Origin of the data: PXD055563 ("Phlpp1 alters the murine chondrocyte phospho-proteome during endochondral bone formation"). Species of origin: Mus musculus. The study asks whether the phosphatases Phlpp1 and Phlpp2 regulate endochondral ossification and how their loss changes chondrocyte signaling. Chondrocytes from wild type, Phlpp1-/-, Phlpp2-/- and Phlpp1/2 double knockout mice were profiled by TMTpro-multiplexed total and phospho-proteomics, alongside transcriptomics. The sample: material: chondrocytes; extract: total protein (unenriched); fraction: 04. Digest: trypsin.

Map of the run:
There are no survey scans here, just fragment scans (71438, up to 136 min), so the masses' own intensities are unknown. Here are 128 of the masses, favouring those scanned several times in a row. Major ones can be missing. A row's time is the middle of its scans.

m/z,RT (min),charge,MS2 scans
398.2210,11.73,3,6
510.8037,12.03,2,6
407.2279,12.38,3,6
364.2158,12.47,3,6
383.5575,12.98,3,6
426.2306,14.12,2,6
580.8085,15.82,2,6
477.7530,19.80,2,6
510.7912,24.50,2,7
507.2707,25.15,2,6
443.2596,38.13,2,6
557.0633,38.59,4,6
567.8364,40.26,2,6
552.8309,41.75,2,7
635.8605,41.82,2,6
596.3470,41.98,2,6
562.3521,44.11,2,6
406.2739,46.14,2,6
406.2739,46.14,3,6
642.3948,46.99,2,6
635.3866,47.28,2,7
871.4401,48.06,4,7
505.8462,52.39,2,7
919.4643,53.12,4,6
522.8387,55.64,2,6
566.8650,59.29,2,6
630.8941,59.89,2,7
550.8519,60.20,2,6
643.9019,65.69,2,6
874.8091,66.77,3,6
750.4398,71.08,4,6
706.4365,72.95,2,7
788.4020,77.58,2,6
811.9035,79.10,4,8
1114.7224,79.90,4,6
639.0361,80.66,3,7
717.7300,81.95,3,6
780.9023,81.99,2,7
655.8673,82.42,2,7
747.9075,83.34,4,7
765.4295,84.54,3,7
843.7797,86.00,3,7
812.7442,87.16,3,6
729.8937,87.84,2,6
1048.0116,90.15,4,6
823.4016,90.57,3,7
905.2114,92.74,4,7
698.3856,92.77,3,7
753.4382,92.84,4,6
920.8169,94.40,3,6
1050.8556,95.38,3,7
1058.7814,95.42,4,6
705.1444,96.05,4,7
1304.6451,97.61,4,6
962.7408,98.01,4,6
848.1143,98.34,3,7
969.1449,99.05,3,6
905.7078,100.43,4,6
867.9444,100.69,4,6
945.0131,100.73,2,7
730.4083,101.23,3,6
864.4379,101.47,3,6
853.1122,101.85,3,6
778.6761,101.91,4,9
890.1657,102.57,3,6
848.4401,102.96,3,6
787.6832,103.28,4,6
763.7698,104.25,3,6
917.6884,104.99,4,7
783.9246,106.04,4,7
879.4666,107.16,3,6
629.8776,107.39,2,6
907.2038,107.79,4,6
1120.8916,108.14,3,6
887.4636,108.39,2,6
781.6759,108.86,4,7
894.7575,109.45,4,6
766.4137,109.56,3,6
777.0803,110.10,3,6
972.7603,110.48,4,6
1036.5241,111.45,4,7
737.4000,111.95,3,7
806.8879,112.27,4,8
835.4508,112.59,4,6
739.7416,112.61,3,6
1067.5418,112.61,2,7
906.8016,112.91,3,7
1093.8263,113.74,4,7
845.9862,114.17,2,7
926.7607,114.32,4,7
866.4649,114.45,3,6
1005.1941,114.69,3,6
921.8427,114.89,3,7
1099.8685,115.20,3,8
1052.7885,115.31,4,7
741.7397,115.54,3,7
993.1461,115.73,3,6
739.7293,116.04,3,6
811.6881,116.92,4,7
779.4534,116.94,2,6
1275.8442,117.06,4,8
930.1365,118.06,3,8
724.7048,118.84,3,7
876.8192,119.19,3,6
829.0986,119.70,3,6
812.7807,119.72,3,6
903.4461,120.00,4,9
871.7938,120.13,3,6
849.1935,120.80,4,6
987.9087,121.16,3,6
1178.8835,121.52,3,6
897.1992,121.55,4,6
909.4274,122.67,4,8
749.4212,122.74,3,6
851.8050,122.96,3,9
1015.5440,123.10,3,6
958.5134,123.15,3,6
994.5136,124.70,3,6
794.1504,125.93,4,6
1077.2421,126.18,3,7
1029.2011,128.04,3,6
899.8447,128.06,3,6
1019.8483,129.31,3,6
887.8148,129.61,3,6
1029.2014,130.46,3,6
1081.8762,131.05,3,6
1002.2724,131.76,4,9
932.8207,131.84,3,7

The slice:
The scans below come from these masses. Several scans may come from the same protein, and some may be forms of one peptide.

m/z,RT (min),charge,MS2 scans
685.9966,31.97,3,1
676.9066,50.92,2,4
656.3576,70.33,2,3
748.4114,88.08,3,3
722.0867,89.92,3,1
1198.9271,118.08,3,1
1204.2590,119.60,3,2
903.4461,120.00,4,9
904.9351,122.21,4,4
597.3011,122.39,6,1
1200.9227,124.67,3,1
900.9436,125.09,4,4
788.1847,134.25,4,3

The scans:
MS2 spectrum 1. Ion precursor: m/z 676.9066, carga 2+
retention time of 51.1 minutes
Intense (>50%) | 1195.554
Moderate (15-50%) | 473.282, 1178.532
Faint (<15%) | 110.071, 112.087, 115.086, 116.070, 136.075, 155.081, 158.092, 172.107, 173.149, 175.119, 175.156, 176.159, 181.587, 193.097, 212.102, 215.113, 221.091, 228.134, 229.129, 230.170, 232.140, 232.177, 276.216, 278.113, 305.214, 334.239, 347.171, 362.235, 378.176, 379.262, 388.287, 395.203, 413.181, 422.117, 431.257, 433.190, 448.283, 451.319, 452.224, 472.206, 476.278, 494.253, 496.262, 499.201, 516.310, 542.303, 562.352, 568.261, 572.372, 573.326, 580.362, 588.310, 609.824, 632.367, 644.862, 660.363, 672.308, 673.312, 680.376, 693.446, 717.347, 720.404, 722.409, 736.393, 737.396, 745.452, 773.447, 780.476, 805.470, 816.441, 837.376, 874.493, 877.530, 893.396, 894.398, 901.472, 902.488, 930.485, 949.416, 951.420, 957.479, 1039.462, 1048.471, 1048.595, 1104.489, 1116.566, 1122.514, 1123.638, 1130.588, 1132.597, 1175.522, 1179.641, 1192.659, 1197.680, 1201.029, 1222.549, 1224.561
Ion assignments: 451.319 [y1 +K[+304.2071]]; 580.362 [y2 +E]; 693.446 [y3 +L]; 780.476 [y4 +S]; 877.530 [y5 +P]; 362.235 [b1 +[+304.2071]-G]; 476.278 [b2 +N]; 573.326 [b3 +P]; 660.363 [b4 +S]; 773.447 [b5 +L]; 902.488 [b6 +E]; 562.352 [y2-H2O]; 334.239 [a1]; 448.283 [a2]; 632.367 [a4]; 745.452 [a5]; 874.493 [a6]; 305.214 [whole tag]
Best hit: [+304.2071]-GNPSLEK[+304.2071]
P(correct): 99%
From: HIRA-interacting protein 3 (Hirip3, Q8BLH7)

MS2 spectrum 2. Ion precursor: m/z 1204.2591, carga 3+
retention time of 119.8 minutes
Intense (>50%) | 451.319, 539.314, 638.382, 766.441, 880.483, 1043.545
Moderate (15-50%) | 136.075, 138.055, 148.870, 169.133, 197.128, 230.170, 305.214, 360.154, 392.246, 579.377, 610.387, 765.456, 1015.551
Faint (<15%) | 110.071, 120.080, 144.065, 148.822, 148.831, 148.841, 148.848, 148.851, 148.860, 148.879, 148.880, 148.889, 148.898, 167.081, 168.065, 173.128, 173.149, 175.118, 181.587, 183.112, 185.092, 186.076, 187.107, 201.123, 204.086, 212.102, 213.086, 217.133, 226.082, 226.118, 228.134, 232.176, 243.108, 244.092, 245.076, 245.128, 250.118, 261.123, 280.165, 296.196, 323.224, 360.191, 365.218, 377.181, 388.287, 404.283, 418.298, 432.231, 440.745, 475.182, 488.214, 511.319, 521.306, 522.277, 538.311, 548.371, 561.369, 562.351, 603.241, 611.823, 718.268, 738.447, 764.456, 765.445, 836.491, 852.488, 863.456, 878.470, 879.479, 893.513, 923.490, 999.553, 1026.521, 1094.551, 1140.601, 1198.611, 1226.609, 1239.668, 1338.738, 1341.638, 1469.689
Ion assignments: 451.319 [y1 +K[+304.2071]]; 579.377 [y2 +Q]; 765.456 [y3 +W]; 836.491 [y4 +A]; 893.513 [y5 +G]; 1226.609 [y7 +DW[+31.9898]]; 1341.638 [y8 +D]; 1469.689 [y9 +Q]; 392.246 [b1 +[+304.2071]-S]; 539.314 [b2 +F]; 638.382 [b3 +V]; 766.441 [b4 +Q]; 880.483 [b5 +N]; 1043.545 [b6 +Y]; 1140.601 [b7 +P]; 1239.668 [b8 +V]; 1338.738 [b9 +V]; 561.369 [y2-H2O]; 562.351 [y2-NH3]; 1094.551 [y6-NH3]; 521.306 [b2-H2O]; 863.456 [b5-NH3]; 1026.521 [b6-NH3]; 511.319 [a2]; 610.387 [a3]; 738.447 [a4]; 852.488 [a5]; 1015.551 [a6]; 169.133 [int(PV-CO)]; 173.128 [int(SI-CO)]; 183.112 [int(SI-H2O)]; 185.092 [int(DP-CO)]; 187.107 [int(VS)]; 197.128 [int(PV)]; 201.123 [int(SI)]; 213.086 [int(DP)]; 217.133 [int(PF-CO)]; 228.134 [int(VQ)]; 243.108 [int(QN)]; 244.092 [int(DQ)]; 245.076 [int(ED)]; 245.128 [int(PF)]; 261.123 [int(YP)]; 296.196 [int(PVV)]; 360.154 [int(DPF)]; 360.191 [int(YPV)]; 475.182 [int(DPFD)]; 488.214 [int(PFDQ)]; 603.241 [int(PFDQD)]; 718.268 [int(PFDQDD)]; 120.080 [imm. F]; 136.075 [imm. Y]; 305.214 [whole tag]
Best hit: [+304.2071]-SFVQNYPVVSIEDPFDQDDW[+31.9898]GAWQK[+304.2071]
P(correct): 90%
From: Alpha-enolase (Eno1, P17182)

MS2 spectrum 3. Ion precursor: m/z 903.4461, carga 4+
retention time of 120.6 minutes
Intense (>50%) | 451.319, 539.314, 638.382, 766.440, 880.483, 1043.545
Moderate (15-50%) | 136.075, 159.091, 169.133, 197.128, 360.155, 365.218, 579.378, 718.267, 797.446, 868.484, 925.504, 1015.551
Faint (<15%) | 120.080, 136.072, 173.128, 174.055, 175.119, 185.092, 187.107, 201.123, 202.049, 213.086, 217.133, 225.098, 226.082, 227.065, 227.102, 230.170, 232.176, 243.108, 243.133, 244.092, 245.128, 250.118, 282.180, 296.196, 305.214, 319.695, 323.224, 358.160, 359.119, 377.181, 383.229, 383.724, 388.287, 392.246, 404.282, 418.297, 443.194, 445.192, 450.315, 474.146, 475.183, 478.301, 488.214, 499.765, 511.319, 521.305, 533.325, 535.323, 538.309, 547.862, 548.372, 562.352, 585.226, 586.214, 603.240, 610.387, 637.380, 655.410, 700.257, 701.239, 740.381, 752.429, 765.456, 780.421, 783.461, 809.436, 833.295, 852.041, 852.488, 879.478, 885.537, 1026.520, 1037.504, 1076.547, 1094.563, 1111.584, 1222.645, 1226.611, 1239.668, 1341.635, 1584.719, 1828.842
Same neutral mass as scan 2, in a different charge state. A modification may sit on another residue here, which would move the fragments between the two sites. Shared peaks include scan 2's b4, b5, b6, b8, y1, y2, y7 and y8.
Ion assignments: 451.319 [y1 +K[+304.2071]]; 579.378 [y2 +Q]; 797.446 [y3 +W[+31.9898]]; 868.484 [y4 +A]; 925.504 [y5 +G]; 1111.584 [y6 +W]; 1226.611 [y7 +D]; 1341.635 [y8 +D]; 1584.719 [y10 +DQ]; 1828.842 [y12 +PF]; 392.246 [b1 +[+304.2071]-S]; 539.314 [b2 +F]; 638.382 [b3 +V]; 766.440 [b4 +Q]; 880.483 [b5 +N]; 1043.545 [b6 +Y]; 1239.668 [b8 +PV]; 562.352 [y2-NH3]; 780.421 [y3-NH3]; 1094.563 [y6-NH3]; 521.305 [b2-H2O]; 1026.520 [b6-NH3]; 1222.645 [b8-NH3]; 511.319 [a2]; 610.387 [a3]; 852.488 [a5]; 1015.551 [a6]; 169.133 [int(PV-CO)]; 173.128 [int(SI-CO)]; 185.092 [int(DP-CO)]; 187.107 [int(VS)]; 197.128 [int(PV)]; 201.123 [int(SI)]; 213.086 [int(DP)]; 217.133 [int(PF-CO)]; 243.108 [int(QN)]; 243.133 [int(IE)]; 244.092 [int(DQ)]; 245.128 [int(PF)]; 296.196 [int(PVV)]; 358.160 [int(IED)]; 359.119 [int(DQD)]; 360.155 [int(DPF)]; 383.229 [int(PVVS)]; 445.192 [int(SIED)]; 474.146 [int(DQDD)]; 475.183 [int(DPFD)]; 488.214 [int(PFDQ)]; 603.240 [int(PFDQD)]; 718.267 [int(PFDQDD)]; 120.080 [imm. F]; 136.075 [imm. Y]; 159.091 [imm. W]; 305.214 [whole tag]
Best hit: [+304.2071]-SFVQNYPVVSIEDPFDQDDWGAW[+31.9898]QK[+304.2071]
P(correct): 90%
From: Alpha-enolase (Eno1, P17182)

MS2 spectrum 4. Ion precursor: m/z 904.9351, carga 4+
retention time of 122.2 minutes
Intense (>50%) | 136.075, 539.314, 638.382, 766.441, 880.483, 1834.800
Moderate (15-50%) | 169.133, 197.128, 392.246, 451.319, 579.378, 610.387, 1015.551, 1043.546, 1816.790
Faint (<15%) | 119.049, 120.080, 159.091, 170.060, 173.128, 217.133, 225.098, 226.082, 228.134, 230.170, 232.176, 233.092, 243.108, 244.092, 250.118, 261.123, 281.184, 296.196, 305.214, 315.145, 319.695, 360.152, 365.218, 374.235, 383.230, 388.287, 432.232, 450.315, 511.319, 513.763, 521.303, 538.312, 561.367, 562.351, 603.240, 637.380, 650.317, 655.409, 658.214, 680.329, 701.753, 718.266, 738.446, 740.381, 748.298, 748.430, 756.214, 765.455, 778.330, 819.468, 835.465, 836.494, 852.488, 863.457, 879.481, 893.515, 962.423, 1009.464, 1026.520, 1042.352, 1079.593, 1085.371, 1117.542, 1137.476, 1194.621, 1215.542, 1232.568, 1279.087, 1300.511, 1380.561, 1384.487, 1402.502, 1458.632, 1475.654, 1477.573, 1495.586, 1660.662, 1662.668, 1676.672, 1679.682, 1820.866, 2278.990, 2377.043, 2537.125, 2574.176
Against scan 2, this peptide measures about 5.96 Da heavier. Shared peaks include scan 2's b4, b5, b6, y1, y2, y3, y4 and y5. Shifted by that mass: that scan's y9 to 1475.654.
Ion assignments: 451.319 [y1 +K[+304.2071]]; 579.378 [y2 +Q]; 765.455 [y3 +W]; 383.230 [y3++]; 836.494 [y4 +A]; 893.515 [y5 +G]; 1079.593 [y6 +W]; 1194.621 [y7 +D]; 1475.654 [y9 +QD[+37.9469]]; 1834.800 [y12 +PFD]; 2278.990 [y16]; 2574.176 [y19 +PVV]; 392.246 [b1 +[+304.2071]-S]; 539.314 [b2 +F]; 638.382 [b3 +V]; 766.441 [b4 +Q]; 880.483 [b5 +N]; 1043.546 [b6 +Y]; 561.367 [y2-H2O]; 562.351 [y2-NH3]; 819.468 [y4-NH3]; 1458.632 [y9-NH3]; 1816.790 [y12-H2O]; 1279.087 [y19-NH3++]; 521.303 [b2-H2O]; 748.430 [b4-H2O]; 863.457 [b5-NH3]; 1026.520 [b6-NH3]; 511.319 [a2]; 610.387 [a3]; 738.446 [a4]; 852.488 [a5]; 1015.551 [a6]; 169.133 [int(PV-CO)]; 197.128 [int(PV)]; 228.134 [int(VQ)]; 243.108 [int(QN)]; 244.092 [int(DQ)]; 261.123 [int(YP)]; 296.196 [int(PVV)]; 315.145 [int(WQ)]; 360.152 [int(DPF)]; 756.214 [int(PFDQD[+37.9469]D)]; 120.080 [imm. F]; 136.075 [imm. Y]; 159.091 [imm. W]; 305.214 [whole tag]
Best hit: [+304.2071]-SFVQNYPVVSIEDPFDQDDWGAWQK[+304.2071], carrying a calcium ion in place of two protons (+37.947 Da) at an undetermined site
P(correct): 90%
From: Alpha-enolase (Eno1, P17182)

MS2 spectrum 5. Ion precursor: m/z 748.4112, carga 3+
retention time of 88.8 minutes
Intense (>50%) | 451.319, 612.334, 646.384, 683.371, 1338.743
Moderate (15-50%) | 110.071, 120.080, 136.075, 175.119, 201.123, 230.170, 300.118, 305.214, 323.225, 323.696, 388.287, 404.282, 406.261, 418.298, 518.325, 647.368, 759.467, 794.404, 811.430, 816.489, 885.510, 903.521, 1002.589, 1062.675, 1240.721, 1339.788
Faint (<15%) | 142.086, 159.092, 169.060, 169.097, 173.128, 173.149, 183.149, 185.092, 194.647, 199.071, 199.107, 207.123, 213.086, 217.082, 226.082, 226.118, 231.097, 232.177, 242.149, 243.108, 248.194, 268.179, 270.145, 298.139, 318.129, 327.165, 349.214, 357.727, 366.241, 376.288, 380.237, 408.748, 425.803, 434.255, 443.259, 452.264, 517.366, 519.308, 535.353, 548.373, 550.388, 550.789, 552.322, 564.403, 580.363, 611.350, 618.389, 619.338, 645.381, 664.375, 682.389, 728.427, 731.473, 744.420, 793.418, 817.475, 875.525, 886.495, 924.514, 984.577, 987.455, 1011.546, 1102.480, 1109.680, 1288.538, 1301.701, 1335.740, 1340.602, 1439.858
Ion assignments: 451.319 [y1 +K[+304.2071]]; 611.350 [y2 +C[+57.0215]]; 682.389 [y3 +A]; 811.430 [y4 +Q[+0.9840]]; 924.514 [y5 +L]; 1011.546 [y6 +S]; 404.282 [b1 +[+304.2071]-V]; 518.325 [b2 +N]; 646.384 [b3 +Q]; 759.467 [b4 +I]; 816.489 [b5 +G]; 903.521 [b6 +S]; 1002.589 [b7 +V]; 664.375 [y3-H2O]; 793.418 [y4-H2O]; 794.404 [y4-NH3]; 885.510 [b6-H2O]; 886.495 [b6-NH3]; 984.577 [b7-H2O]; 1301.701 [b10-H2O]; 376.288 [a1]; 618.389 [a3]; 731.473 [a4]; 875.525 [a6]; 300.118 [int(TES-H2O)]; 318.129 [int(TES)]; 305.214 [whole tag]
Best hit: [+304.2071]-VNQIGSVTESLQ[+0.9840]AC[+57.0215]K[+304.2071]
P(correct): 55%
Next best: [+304.2071]-VNQIGSVTESIQ[+0.9840]AC[+57.0215]K[+304.2071], 25%
The sequence fits with Ile and with Leu.
From: Alpha-enolase (Eno1, P17182) (or a close relative), if the peptide is right

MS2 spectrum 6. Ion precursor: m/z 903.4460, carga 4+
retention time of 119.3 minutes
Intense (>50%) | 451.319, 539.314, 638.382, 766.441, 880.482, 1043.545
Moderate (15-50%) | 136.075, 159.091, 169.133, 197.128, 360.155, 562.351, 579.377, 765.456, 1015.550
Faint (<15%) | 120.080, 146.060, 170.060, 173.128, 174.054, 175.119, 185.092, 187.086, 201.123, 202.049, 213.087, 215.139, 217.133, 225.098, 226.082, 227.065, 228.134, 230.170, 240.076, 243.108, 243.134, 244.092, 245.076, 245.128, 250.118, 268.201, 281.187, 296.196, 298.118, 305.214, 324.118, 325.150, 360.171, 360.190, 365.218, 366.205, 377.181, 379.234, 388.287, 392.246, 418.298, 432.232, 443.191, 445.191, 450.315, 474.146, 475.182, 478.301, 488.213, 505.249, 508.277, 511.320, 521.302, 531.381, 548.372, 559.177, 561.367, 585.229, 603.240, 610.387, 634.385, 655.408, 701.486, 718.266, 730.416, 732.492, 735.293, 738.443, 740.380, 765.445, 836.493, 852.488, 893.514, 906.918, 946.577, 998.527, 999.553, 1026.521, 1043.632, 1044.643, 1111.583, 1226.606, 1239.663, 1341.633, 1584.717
Same precursor as scan 3. A modification may sit on another residue here, which would move the fragments between the two sites. The peaks in common include scan 3's b6, b8, y1, y2, y6, y7, y8 and y10.
Ion assignments: 451.319 [y1 +K[+304.2071]]; 579.377 [y2 +Q]; 765.456 [y3 +W]; 836.493 [y4 +A]; 893.514 [y5 +G]; 1111.583 [y6 +W[+31.9898]]; 1226.606 [y7 +D]; 1341.633 [y8 +D]; 1584.717 [y10 +DQ]; 392.246 [b1 +[+304.2071]-S]; 539.314 [b2 +F]; 638.382 [b3 +V]; 766.441 [b4 +Q]; 880.482 [b5 +N]; 1043.545 [b6 +Y]; 1239.663 [b8 +PV]; 561.367 [y2-H2O]; 562.351 [y2-NH3]; 521.302 [b2-H2O]; 1026.521 [b6-NH3]; 511.320 [a2]; 610.387 [a3]; 738.443 [a4]; 852.488 [a5]; 1015.550 [a6]; 169.133 [int(PV-CO)]; 173.128 [int(SI-CO)]; 185.092 [int(DP-CO)]; 197.128 [int(PV)]; 201.123 [int(SI)]; 213.087 [int(DP)]; 215.139 [int(IE-CO)]; 217.133 [int(PF-CO)]; 227.065 [int(ED-H2O)]; 228.134 [int(VQ)]; 243.108 [int(QN)]; 243.134 [int(IE)]; 244.092 [int(DQ)]; 245.076 [int(ED)]; 245.128 [int(PF)]; 296.196 [int(PVV)]; 360.155 [int(DPF)]; 360.190 [int(YPV)]; 445.191 [int(SIED)]; 474.146 [int(DQDD)]; 475.182 [int(DPFD)]; 488.213 [int(PFDQ)]; 603.240 [int(PFDQD)]; 718.266 [int(PFDQDD)]; 120.080 [imm. F]; 136.075 [imm. Y]; 159.091 [imm. W]; 305.214 [whole tag]
Best hit: [+304.2071]-SFVQNYPVVSIEDPFDQDDW[+31.9898]GAWQK[+304.2071]
P(correct): 90%
From: Alpha-enolase (Eno1, P17182)

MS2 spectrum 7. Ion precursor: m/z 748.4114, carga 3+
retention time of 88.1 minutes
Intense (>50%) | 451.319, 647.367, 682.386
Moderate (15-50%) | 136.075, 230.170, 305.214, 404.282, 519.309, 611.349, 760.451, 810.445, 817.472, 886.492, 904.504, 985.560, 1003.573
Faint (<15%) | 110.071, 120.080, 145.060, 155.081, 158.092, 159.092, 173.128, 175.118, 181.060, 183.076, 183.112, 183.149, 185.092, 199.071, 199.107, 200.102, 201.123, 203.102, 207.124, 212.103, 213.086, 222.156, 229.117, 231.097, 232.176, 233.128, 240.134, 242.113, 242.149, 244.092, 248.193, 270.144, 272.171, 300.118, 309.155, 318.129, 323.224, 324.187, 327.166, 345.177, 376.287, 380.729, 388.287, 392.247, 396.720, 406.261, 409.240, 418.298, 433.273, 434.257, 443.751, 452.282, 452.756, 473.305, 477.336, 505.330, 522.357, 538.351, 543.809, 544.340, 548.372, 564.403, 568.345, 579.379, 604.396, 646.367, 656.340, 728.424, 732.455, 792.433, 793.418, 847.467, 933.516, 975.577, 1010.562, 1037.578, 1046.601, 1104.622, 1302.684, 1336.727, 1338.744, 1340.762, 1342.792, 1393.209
Ion assignments: 451.319 [y1 +K[+304.2071]]; 611.349 [y2 +C[+57.0215]]; 682.386 [y3 +A]; 810.445 [y4 +Q]; 1010.562 [y6 +SL]; 404.282 [b1 +[+304.2071]-V]; 519.309 [b2 +N[+0.9840]]; 647.367 [b3 +Q]; 760.451 [b4 +I]; 817.472 [b5 +G]; 904.504 [b6 +S]; 1003.573 [b7 +V]; 1104.622 [b8 +T]; 792.433 [y4-H2O]; 793.418 [y4-NH3]; 886.492 [b6-H2O]; 985.560 [b7-H2O]; 1302.684 [b10-H2O]; 376.287 [a1]; 732.455 [a4]; 975.577 [a7]; 145.060 [int(GS)]; 173.128 [int(VT-CO)]; 183.112 [int(VT-H2O)]; 200.102 [int(QA)]; 201.123 [int(VT)]; 203.102 [int(TE-CO)]; 213.086 [int(TE-H2O)]; 231.097 [int(TE)]; 242.149 [int(QI)]; 244.092 [int(N[+0.9840]Q)]; 300.118 [int(TES-H2O)]; 318.129 [int(TES)]; 345.177 [int(GSVT)]; 305.214 [whole tag]
Best hit: [+304.2071]-VN[+0.9840]QIGSVTESLQAC[+57.0215]K[+304.2071]
P(correct): 65%
Next best: [+304.2071]-VN[+0.9840]QIGSVTESIQAC[+57.0215]K[+304.2071], 35%
The sequence fits with Ile and with Leu.
From: Alpha-enolase (Eno1, P17182) (or a close relative)

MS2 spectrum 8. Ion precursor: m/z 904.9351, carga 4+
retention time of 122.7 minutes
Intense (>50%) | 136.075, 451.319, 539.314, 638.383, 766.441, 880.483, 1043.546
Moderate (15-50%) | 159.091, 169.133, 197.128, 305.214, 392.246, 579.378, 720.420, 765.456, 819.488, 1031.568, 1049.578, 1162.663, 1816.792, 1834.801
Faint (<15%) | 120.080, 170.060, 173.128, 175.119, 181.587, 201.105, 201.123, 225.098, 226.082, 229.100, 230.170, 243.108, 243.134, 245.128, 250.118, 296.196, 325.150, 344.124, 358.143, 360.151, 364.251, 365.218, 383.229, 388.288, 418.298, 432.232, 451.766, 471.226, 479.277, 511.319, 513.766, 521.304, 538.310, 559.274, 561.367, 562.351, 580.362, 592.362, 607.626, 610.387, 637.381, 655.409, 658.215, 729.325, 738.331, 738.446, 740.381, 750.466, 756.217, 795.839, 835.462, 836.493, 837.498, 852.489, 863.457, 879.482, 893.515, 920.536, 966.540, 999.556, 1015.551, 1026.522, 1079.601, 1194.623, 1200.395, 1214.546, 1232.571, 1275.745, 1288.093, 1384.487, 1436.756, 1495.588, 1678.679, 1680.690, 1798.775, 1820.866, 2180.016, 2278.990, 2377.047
The same precursor as scan 4. Shared peaks include scan 4's y3, y3++, y4, y5, y6, y7, y12 and y16.
Ion assignments: 451.319 [y1 +K[+304.2071]]; 579.378 [y2 +Q]; 765.456 [y3 +W]; 383.229 [y3++]; 836.493 [y4 +A]; 893.515 [y5 +G]; 1079.601 [y6 +W]; 1194.623 [y7 +D]; 738.331 [y9++ +QD[+37.9469]]; 795.839 [y10++ +D]; 1834.801 [y12 +PF]; 2278.990 [y16]; 392.246 [b1 +[+304.2071]-S]; 539.314 [b2 +F]; 638.383 [b3 +V]; 766.441 [b4 +Q]; 880.483 [b5 +N]; 1043.546 [b6 +Y]; 561.367 [y2-H2O]; 562.351 [y2-NH3]; 729.325 [y9-H2O++]; 1816.792 [y12-H2O]; 521.304 [b2-H2O]; 863.457 [b5-NH3]; 1026.522 [b6-NH3]; 364.251 [a1]; 511.319 [a2]; 610.387 [a3]; 738.446 [a4]; 852.489 [a5]; 1015.551 [a6]; 169.133 [int(PV-CO)]; 173.128 [int(SI-CO)]; 197.128 [int(PV)]; 201.123 [int(SI)]; 243.108 [int(QN)]; 243.134 [int(IE)]; 245.128 [int(PF)]; 296.196 [int(PVV)]; 756.217 [int(PFDQD[+37.9469]D)]; 120.080 [imm. F]; 136.075 [imm. Y]; 159.091 [imm. W]; 305.214 [whole tag]
Best hit: [+304.2071]-SFVQNYPVVSIEDPFDQDDWGAWQK[+304.2071] with a calcium ion in place of two protons (+37.947 Da) (unlocalised)
P(correct): 90%
From: Alpha-enolase (Eno1, P17182)

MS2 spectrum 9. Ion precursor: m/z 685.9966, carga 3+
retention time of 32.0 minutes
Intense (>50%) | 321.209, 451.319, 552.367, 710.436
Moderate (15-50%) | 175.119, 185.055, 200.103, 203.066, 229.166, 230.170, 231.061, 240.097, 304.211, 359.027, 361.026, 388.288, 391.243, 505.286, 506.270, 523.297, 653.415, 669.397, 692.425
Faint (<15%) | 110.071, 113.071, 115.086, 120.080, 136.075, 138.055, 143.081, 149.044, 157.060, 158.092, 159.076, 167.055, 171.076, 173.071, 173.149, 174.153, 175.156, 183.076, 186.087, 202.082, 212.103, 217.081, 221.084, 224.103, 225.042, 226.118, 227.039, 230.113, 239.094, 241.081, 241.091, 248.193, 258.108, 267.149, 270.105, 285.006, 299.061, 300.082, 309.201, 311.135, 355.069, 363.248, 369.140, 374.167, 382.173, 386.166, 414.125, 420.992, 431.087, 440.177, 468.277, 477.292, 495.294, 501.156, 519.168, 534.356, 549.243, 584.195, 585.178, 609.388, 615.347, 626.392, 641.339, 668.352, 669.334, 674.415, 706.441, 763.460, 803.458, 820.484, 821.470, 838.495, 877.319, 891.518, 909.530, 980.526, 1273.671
Ion assignments: 451.319 [y1 +K[+304.2071]]; 552.367 [y2 +T]; 653.415 [y3 +T]; 710.436 [y4 +G]; 838.495 [y5 +Q]; 909.530 [y6 +A]; 231.061 [b2 +DD]; 519.168 [b5 +SNS]; 877.319 [b8 +TQE]; 534.356 [y2-H2O]; 692.425 [y4-H2O]; 820.484 [y5-H2O]; 821.470 [y5-NH3]; 891.518 [y6-H2O]; 300.082 [b3-H2O]; 414.125 [b4-H2O]; 501.156 [b5-H2O]; 203.066 [a2]; 386.166 [int(QEQ)]
Best hit: DDSNSTQEQAAAQGTTK[+304.2071]
P(correct): 99%
From: HIRA-interacting protein 3 (Hirip3, Q8BLH7)

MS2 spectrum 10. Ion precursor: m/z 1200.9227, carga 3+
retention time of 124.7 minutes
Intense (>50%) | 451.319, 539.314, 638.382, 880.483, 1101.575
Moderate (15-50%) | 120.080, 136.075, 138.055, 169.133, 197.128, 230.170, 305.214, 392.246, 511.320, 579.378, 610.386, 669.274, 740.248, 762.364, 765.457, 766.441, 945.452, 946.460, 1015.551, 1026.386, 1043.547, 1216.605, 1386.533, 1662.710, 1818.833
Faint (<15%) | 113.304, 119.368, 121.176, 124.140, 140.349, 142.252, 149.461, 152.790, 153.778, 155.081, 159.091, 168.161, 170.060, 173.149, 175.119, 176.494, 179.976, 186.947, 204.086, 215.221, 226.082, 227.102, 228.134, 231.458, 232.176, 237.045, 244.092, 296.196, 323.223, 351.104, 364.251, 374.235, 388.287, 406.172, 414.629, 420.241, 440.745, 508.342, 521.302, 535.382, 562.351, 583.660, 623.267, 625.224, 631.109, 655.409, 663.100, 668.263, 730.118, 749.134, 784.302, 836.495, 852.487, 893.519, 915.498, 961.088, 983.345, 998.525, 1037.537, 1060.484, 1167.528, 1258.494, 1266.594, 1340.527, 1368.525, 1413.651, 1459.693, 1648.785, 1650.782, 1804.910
Against scan 6, the neutral mass is about 10.01 Da lighter. Recurring here: scan 6's b4, b5, b6, y1, y2, y3, y4 and y5. Shifted by that mass: that scan's y7 to 1216.605.
Ion assignments: 451.319 [y1 +K[+304.2071]]; 579.378 [y2 +Q]; 765.457 [y3 +W]; 836.495 [y4 +A]; 893.519 [y5 +G]; 1216.605 [y7 +D[+21.9819]W]; 1459.693 [y9 +QD]; 1818.833 [y12 +PFD]; 392.246 [b1 +[+304.2071]-S]; 539.314 [b2 +F]; 638.382 [b3 +V]; 766.441 [b4 +Q]; 880.483 [b5 +N]; 1043.547 [b6 +Y]; 562.351 [y2-NH3]; 521.302 [b2-H2O]; 364.251 [a1]; 511.320 [a2]; 610.386 [a3]; 852.487 [a5]; 1015.551 [a6]; 169.133 [int(PV-CO)]; 197.128 [int(PV)]; 228.134 [int(VQ)]; 244.092 [int(DQ)]; 296.196 [int(PVV)]; 406.172 [int(QNY)]; 740.248 [int(PFDQDD[+21.9819])]; 120.080 [imm. F]; 136.075 [imm. Y]; 159.091 [imm. W]; 305.214 [whole tag]
Best hit: [+304.2071]-SFVQNYPVVSIEDPFDQDDWGAWQK[+304.2071] with a sodium ion in place of a proton (+21.982 Da) (unlocalised)
P(correct): 90%
From: Alpha-enolase (Eno1, P17182)

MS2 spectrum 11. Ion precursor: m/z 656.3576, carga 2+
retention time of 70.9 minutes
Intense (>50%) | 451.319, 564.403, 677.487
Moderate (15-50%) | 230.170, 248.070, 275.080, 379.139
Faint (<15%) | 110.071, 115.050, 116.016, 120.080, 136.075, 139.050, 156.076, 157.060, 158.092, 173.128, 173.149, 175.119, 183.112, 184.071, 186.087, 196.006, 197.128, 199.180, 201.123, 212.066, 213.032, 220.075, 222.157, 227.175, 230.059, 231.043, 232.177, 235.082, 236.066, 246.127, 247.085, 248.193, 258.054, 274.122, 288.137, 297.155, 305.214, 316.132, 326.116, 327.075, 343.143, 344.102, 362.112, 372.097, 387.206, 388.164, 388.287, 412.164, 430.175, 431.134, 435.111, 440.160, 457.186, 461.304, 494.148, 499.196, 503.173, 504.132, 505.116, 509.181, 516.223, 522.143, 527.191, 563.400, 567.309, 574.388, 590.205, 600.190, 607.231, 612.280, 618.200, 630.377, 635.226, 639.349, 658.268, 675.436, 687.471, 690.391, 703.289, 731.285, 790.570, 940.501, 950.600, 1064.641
Ion assignments: 451.319 [y1 +K[+304.2071]]; 564.403 [y2 +L]; 677.487 [y3 +L]; 790.570 [y4 +L]; 950.600 [y5 +C[+57.0215]]; 1064.641 [y6 +N]; 248.070 [b2 +SC[+57.0215]]; 362.112 [b3 +N]; 522.143 [b4 +C[+57.0215]]; 635.226 [b5 +L]; 230.059 [b2-H2O]; 344.102 [b3-H2O]; 504.132 [b4-H2O]; 505.116 [b4-NH3]; 618.200 [b5-NH3]; 731.285 [b6-NH3]; 220.075 [a2]; 494.148 [a4]; 607.231 [a5]; 199.180 [int(LL-CO)]; 227.175 [int(LL)]; 246.127 [int(C[+57.0215]L-CO)]; 247.085 [int(C[+57.0215]N-CO)]; 274.122 [int(C[+57.0215]L)]; 275.080 [int(C[+57.0215]N)]; 387.206 [int(C[+57.0215]LL)]; 388.164 [int(NC[+57.0215]L)]; 435.111 [int(C[+57.0215]NC[+57.0215])]; 305.214 [whole tag]
Best hit: SC[+57.0215]NC[+57.0215]LLLK[+304.2071]
P(correct): 99%
From: Alpha-enolase (Eno1, P17182)

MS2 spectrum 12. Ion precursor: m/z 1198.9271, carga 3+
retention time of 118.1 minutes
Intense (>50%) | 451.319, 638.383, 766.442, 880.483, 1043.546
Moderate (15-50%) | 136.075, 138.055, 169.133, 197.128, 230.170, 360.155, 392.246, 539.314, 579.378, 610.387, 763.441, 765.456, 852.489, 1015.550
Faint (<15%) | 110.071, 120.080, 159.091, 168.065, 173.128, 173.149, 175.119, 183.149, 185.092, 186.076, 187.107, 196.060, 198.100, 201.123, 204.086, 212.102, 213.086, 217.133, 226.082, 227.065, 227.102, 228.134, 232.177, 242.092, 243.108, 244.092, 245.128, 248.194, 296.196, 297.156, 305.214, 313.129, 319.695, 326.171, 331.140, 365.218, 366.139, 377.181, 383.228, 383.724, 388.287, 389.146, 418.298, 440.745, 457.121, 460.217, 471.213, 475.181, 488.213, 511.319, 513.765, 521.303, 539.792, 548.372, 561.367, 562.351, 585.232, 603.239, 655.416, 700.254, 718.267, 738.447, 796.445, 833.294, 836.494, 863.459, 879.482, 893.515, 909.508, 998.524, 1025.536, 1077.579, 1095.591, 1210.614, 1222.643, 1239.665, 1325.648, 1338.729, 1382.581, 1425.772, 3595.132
Compared with scan 10, the neutral mass is about 5.99 Da lighter. Shared peaks include scan 10's b4, b5, b6, y1, y2, y3, y4 and y5. Moved by the same mass: that scan's y7 to 1210.614.
Ion assignments: 451.319 [y1 +K[+304.2071]]; 579.378 [y2 +Q]; 765.456 [y3 +W]; 383.228 [y3++]; 836.494 [y4 +A]; 893.515 [y5 +G]; 1095.591 [y6 +W[+15.9949]]; 1210.614 [y7 +D]; 1325.648 [y8 +D]; 392.246 [b1 +[+304.2071]-S]; 539.314 [b2 +F]; 638.383 [b3 +V]; 766.442 [b4 +Q]; 880.483 [b5 +N]; 1043.546 [b6 +Y]; 1239.665 [b8 +PV]; 1338.729 [b9 +V]; 1425.772 [b10 +S]; 561.367 [y2-H2O]; 562.351 [y2-NH3]; 521.303 [b2-H2O]; 863.459 [b5-NH3]; 1025.536 [b6-H2O]; 1222.643 [b8-NH3]; 511.319 [a2]; 610.387 [a3]; 738.447 [a4]; 852.489 [a5]; 1015.550 [a6]; 169.133 [int(PV-CO)]; 173.128 [int(SI-CO)]; 185.092 [int(DP-CO)]; 187.107 [int(VS)]; 197.128 [int(PV)]; 201.123 [int(SI)]; 213.086 [int(DP)]; 217.133 [int(PF-CO)]; 228.134 [int(VQ)]; 243.108 [int(QN)]; 244.092 [int(DQ)]; 245.128 [int(PF)]; 296.196 [int(PVV)]; 331.140 [int(W[+15.9949]GA)]; 360.155 [int(DPF)]; 475.181 [int(DPFD)]; 488.213 [int(PFDQ)]; 603.239 [int(PFDQD)]; 718.267 [int(PFDQDD)]; 120.080 [imm. F]; 136.075 [imm. Y]; 159.091 [imm. W]; 305.214 [whole tag]
Best hit: [+304.2071]-SFVQNYPVVSIEDPFDQDDW[+15.9949]GAWQK[+304.2071]
P(correct): 65%
From: Alpha-enolase (Eno1, P17182), if the peptide is right

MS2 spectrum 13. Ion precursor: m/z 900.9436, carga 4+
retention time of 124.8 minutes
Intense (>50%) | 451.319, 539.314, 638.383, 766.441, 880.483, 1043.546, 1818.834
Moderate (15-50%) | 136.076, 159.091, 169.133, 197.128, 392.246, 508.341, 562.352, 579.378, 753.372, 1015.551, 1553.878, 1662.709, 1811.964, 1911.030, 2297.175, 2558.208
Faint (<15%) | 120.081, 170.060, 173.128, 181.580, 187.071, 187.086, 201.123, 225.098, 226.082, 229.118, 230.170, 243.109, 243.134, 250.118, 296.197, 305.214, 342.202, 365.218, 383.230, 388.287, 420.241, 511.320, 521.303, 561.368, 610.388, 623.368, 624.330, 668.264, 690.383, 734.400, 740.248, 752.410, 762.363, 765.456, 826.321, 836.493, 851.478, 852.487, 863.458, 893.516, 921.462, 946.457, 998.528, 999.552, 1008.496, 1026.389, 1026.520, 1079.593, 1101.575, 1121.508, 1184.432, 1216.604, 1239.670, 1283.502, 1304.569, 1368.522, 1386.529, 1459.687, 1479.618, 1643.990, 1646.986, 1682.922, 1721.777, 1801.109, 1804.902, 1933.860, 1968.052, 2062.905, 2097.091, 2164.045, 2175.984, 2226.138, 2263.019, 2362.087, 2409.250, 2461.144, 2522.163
The same neutral mass as scan 10, at another charge and at about the same time. Shared peaks include scan 10's y1, y2, y3, y4, y5, y7, y9 and y12.
Ion assignments: 451.319 [y1 +K[+304.2071]]; 579.378 [y2 +Q]; 765.456 [y3 +W]; 383.230 [y3++]; 836.493 [y4 +A]; 893.516 [y5 +G]; 1079.593 [y6 +W]; 1216.604 [y7 +D[+21.9819]]; 1459.687 [y9 +QD]; 1721.777 [y11 +FD]; 1818.834 [y12 +P]; 1933.860 [y13 +D]; 2062.905 [y14 +E]; 2175.984 [y15 +I]; 2263.019 [y16 +S]; 2362.087 [y17 +V]; 2461.144 [y18 +V]; 2558.208 [y19 +P]; 392.246 [b1 +[+304.2071]-S]; 539.314 [b2 +F]; 638.383 [b3 +V]; 766.441 [b4 +Q]; 880.483 [b5 +N]; 1043.546 [b6 +Y]; 1239.670 [b8 +PV]; 2522.163 [b19]; 561.368 [y2-H2O]; 562.352 [y2-NH3]; 521.303 [b2-H2O]; 863.458 [b5-NH3]; 1026.520 [b6-NH3]; 511.320 [a2]; 610.388 [a3]; 852.487 [a5]; 1015.551 [a6]; 169.133 [int(PV-CO)]; 173.128 [int(SI-CO)]; 197.128 [int(PV)]; 201.123 [int(SI)]; 243.109 [int(QN)]; 243.134 [int(IE)]; 296.197 [int(PVV)]; 740.248 [int(PFDQDD[+21.9819])]; 120.081 [imm. F]; 136.076 [imm. Y]; 159.091 [imm. W]; 305.214 [whole tag]
Best hit: [+304.2071]-SFVQNYPVVSIEDPFDQDDWGAWQK[+304.2071] with a sodium ion in place of a proton (+21.982 Da); the site is not settled
P(correct): 90%
From: Alpha-enolase (Eno1, P17182)

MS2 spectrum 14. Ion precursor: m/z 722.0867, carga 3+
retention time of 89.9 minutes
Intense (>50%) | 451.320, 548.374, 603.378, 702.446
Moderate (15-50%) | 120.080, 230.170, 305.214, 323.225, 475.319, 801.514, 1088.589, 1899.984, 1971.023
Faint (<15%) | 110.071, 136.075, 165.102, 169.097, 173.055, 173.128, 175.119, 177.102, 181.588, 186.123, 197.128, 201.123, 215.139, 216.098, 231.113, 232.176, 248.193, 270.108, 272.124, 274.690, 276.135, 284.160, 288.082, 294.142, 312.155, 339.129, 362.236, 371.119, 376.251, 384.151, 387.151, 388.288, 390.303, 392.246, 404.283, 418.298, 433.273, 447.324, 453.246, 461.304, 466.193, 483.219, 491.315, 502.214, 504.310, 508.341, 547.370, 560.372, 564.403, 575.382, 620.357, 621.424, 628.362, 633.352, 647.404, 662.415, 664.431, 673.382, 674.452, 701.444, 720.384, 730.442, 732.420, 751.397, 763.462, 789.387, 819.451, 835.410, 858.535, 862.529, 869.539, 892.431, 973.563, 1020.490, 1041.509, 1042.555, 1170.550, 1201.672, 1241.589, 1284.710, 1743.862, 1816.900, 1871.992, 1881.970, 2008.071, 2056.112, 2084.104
Ion assignments: 451.320 [y1 +K[+304.2071]]; 548.374 [y2 +P]; 274.690 [y2++]; 662.415 [y3 +N]; 763.462 [y4 +T]; 862.529 [y5 +V]; 362.236 [b1 +[+304.2071]-G]; 475.319 [b2 +I]; 603.378 [b3 +Q]; 702.446 [b4 +V]; 801.514 [b5 +V]; 858.535 [b6 +G]; 973.563 [b7 +D]; 1088.589 [b8 +D]; 1201.672 [b9 +L]; 1284.710 [b10-H2O]; 447.324 [a2]; 575.382 [a3]; 674.452 [a4]; 173.055 [int(GD)]; 173.128 [int(TV-CO)]; 197.128 [int(LT-H2O)]; 201.123 [int(TV)]; 215.139 [int(LT)]; 216.098 [int(TN)]; 272.124 [int(VGD)]; 288.082 [int(GDD)]; 387.151 [int(VGDD)]; 305.214 [whole tag]
Best hit: [+304.2071]-GIQVVGDDLTVTNPK[+304.2071]
P(correct): 99%
From: Alpha-enolase (Eno1, P17182)

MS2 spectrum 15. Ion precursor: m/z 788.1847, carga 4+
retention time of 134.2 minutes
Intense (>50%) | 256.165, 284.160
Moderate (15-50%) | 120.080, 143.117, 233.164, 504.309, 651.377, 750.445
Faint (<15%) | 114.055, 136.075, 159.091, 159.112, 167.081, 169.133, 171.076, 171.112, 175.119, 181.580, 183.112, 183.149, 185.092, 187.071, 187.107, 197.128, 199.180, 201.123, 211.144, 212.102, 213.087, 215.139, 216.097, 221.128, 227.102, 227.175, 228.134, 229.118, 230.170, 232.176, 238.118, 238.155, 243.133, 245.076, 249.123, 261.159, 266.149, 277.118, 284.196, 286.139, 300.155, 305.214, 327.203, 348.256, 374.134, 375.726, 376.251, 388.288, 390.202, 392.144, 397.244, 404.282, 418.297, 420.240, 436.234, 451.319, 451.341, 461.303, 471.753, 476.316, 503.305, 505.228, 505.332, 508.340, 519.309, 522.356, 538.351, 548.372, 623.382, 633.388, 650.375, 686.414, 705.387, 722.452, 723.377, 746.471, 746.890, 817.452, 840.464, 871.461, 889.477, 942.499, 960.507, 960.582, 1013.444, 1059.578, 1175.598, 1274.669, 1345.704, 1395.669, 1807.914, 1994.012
Ion assignments: no assignments
Best hit: unknown

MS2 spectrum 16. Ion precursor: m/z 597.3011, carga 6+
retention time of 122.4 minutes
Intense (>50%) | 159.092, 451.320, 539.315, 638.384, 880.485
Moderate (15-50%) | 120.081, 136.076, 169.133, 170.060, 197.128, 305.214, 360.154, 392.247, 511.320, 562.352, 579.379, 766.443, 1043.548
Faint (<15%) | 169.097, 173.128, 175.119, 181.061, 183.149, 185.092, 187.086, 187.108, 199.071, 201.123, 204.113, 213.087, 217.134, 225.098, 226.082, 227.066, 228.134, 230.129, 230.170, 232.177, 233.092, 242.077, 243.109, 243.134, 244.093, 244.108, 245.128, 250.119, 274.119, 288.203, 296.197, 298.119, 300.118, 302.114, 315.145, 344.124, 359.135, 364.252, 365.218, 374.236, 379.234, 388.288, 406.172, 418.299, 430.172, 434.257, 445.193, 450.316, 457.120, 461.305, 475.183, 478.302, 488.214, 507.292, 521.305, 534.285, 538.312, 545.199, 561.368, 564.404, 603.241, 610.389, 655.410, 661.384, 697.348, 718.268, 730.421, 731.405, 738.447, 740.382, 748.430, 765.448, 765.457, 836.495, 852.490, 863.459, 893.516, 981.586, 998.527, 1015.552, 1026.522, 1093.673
Against scan 13, this peptide measures about 21.98 Da lighter. The peaks in common include scan 13's b4, b5, b6, y1, y2, y3, y4 and y5.
Ion assignments: 451.320 [y1 +K[+304.2071]]; 579.379 [y2 +Q]; 765.457 [y3 +W]; 836.495 [y4 +A]; 893.516 [y5 +G]; 392.247 [b1 +[+304.2071]-S]; 539.315 [b2 +F]; 638.384 [b3 +V]; 766.443 [b4 +Q]; 880.485 [b5 +N]; 1043.548 [b6 +Y]; 561.368 [y2-H2O]; 562.352 [y2-NH3]; 521.305 [b2-H2O]; 748.430 [b4-H2O]; 863.459 [b5-NH3]; 1026.522 [b6-NH3]; 364.252 [a1]; 511.320 [a2]; 610.389 [a3]; 738.447 [a4]; 852.490 [a5]; 1015.552 [a6]; 169.097 [int(VS-H2O)]; 169.133 [int(PV-CO)]; 173.128 [int(SI-CO)]; 185.092 [int(DP-CO)]; 187.108 [int(VS)]; 197.128 [int(PV)]; 201.123 [int(SI)]; 213.087 [int(DP)]; 217.134 [int(PF-CO)]; 228.134 [int(VQ)]; 243.109 [int(QN)]; 243.134 [int(IE)]; 244.093 [int(DQ)]; 244.108 [int(WG)]; 245.128 [int(PF)]; 274.119 [int(DW-CO)]; 296.197 [int(PVV)]; 302.114 [int(DW)]; 315.145 [int(WQ)]; 359.135 [int(DWG)]; 360.154 [int(DPF)]; 406.172 [int(QNY)]; 430.172 [int(DWGA)]; 445.193 [int(SIED)]; 475.183 [int(DPFD)]; 488.214 [int(PFDQ)]; 545.199 [int(QDDW)]; 603.241 [int(PFDQD)]; 718.268 [int(PFDQDD)]; 120.081 [imm. F]; 136.076 [imm. Y]; 159.092 [imm. W]; 305.214 [whole tag]
Best hit: [+304.2071]-SFVQNYPVVSIEDPFDQDDWGAWQK[+304.2071]
P(correct): 90%
From: Alpha-enolase (Eno1, P17182)

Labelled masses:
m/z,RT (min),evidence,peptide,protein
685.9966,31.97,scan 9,DDSNSTQEQAAAQGTTK[+304.2071],Hirip3
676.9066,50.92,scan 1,[+304.2071]-GNPSLEK[+304.2071],Hirip3
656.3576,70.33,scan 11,SC[+57.0215]NC[+57.0215]LLLK[+304.2071],Eno1
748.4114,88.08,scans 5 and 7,[+304.2071]-VN[+0.9840]QIGSVTESLQAC[+57.0215]K[+304.2071] (I or L uncertain),Eno1 (or a close relative)
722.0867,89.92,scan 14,[+304.2071]-GIQVVGDDLTVTNPK[+304.2071],Eno1
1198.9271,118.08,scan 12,[+304.2071]-SFVQNYPVVSIEDPFDQDDW[+15.9949]GAWQK[+304.2071] (uncertain),"Eno1, if the peptide is right"
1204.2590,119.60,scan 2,[+304.2071]-SFVQNYPVVSIEDPFDQDDW[+31.9898]GAWQK[+304.2071],Eno1
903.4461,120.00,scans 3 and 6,[+304.2071]-SFVQNYPVVSIEDPFDQDDWGAW[+31.9898]QK[+304.2071],Eno1
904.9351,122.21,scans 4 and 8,[+304.2071]-SFVQNYPVVSIEDPFDQDDWGAWQK[+304.2071] with a calcium ion in place of two protons (+37.947 Da) (unlocalised),Eno1
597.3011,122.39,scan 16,[+304.2071]-SFVQNYPVVSIEDPFDQDDWGAWQK[+304.2071],Eno1
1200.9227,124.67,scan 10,"[+304.2071]-SFVQNYPVVSIEDPFDQDDWGAWQK[+304.2071] and a sodium ion in place of a proton (+21.982 Da), position not fixed by the fragments",Eno1
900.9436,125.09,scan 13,"[+304.2071]-SFVQNYPVVSIEDPFDQDDWGAWQK[+304.2071] and a sodium ion in place of a proton (+21.982 Da), position not fixed by the fragments",Eno1
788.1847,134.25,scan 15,unlabelled,-

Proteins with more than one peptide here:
- Scans 1 and 9: 2 peptides of HIRA-interacting protein 3 (Hirip3, Q8BLH7). These scans cover residues 362-378 and 515-521 of its 601 residues.
- Scans 2, 3, 4, 6, 7, 8, 10, 11, 13, 14 and 16: 4 peptides of Alpha-enolase (Eno1, P17182). These scans cover residues 282-306, 312-326 and 336-358 of its 434 residues. 1 of the peptides could also come from a close relative. Scans 5 and 12 may belong here too.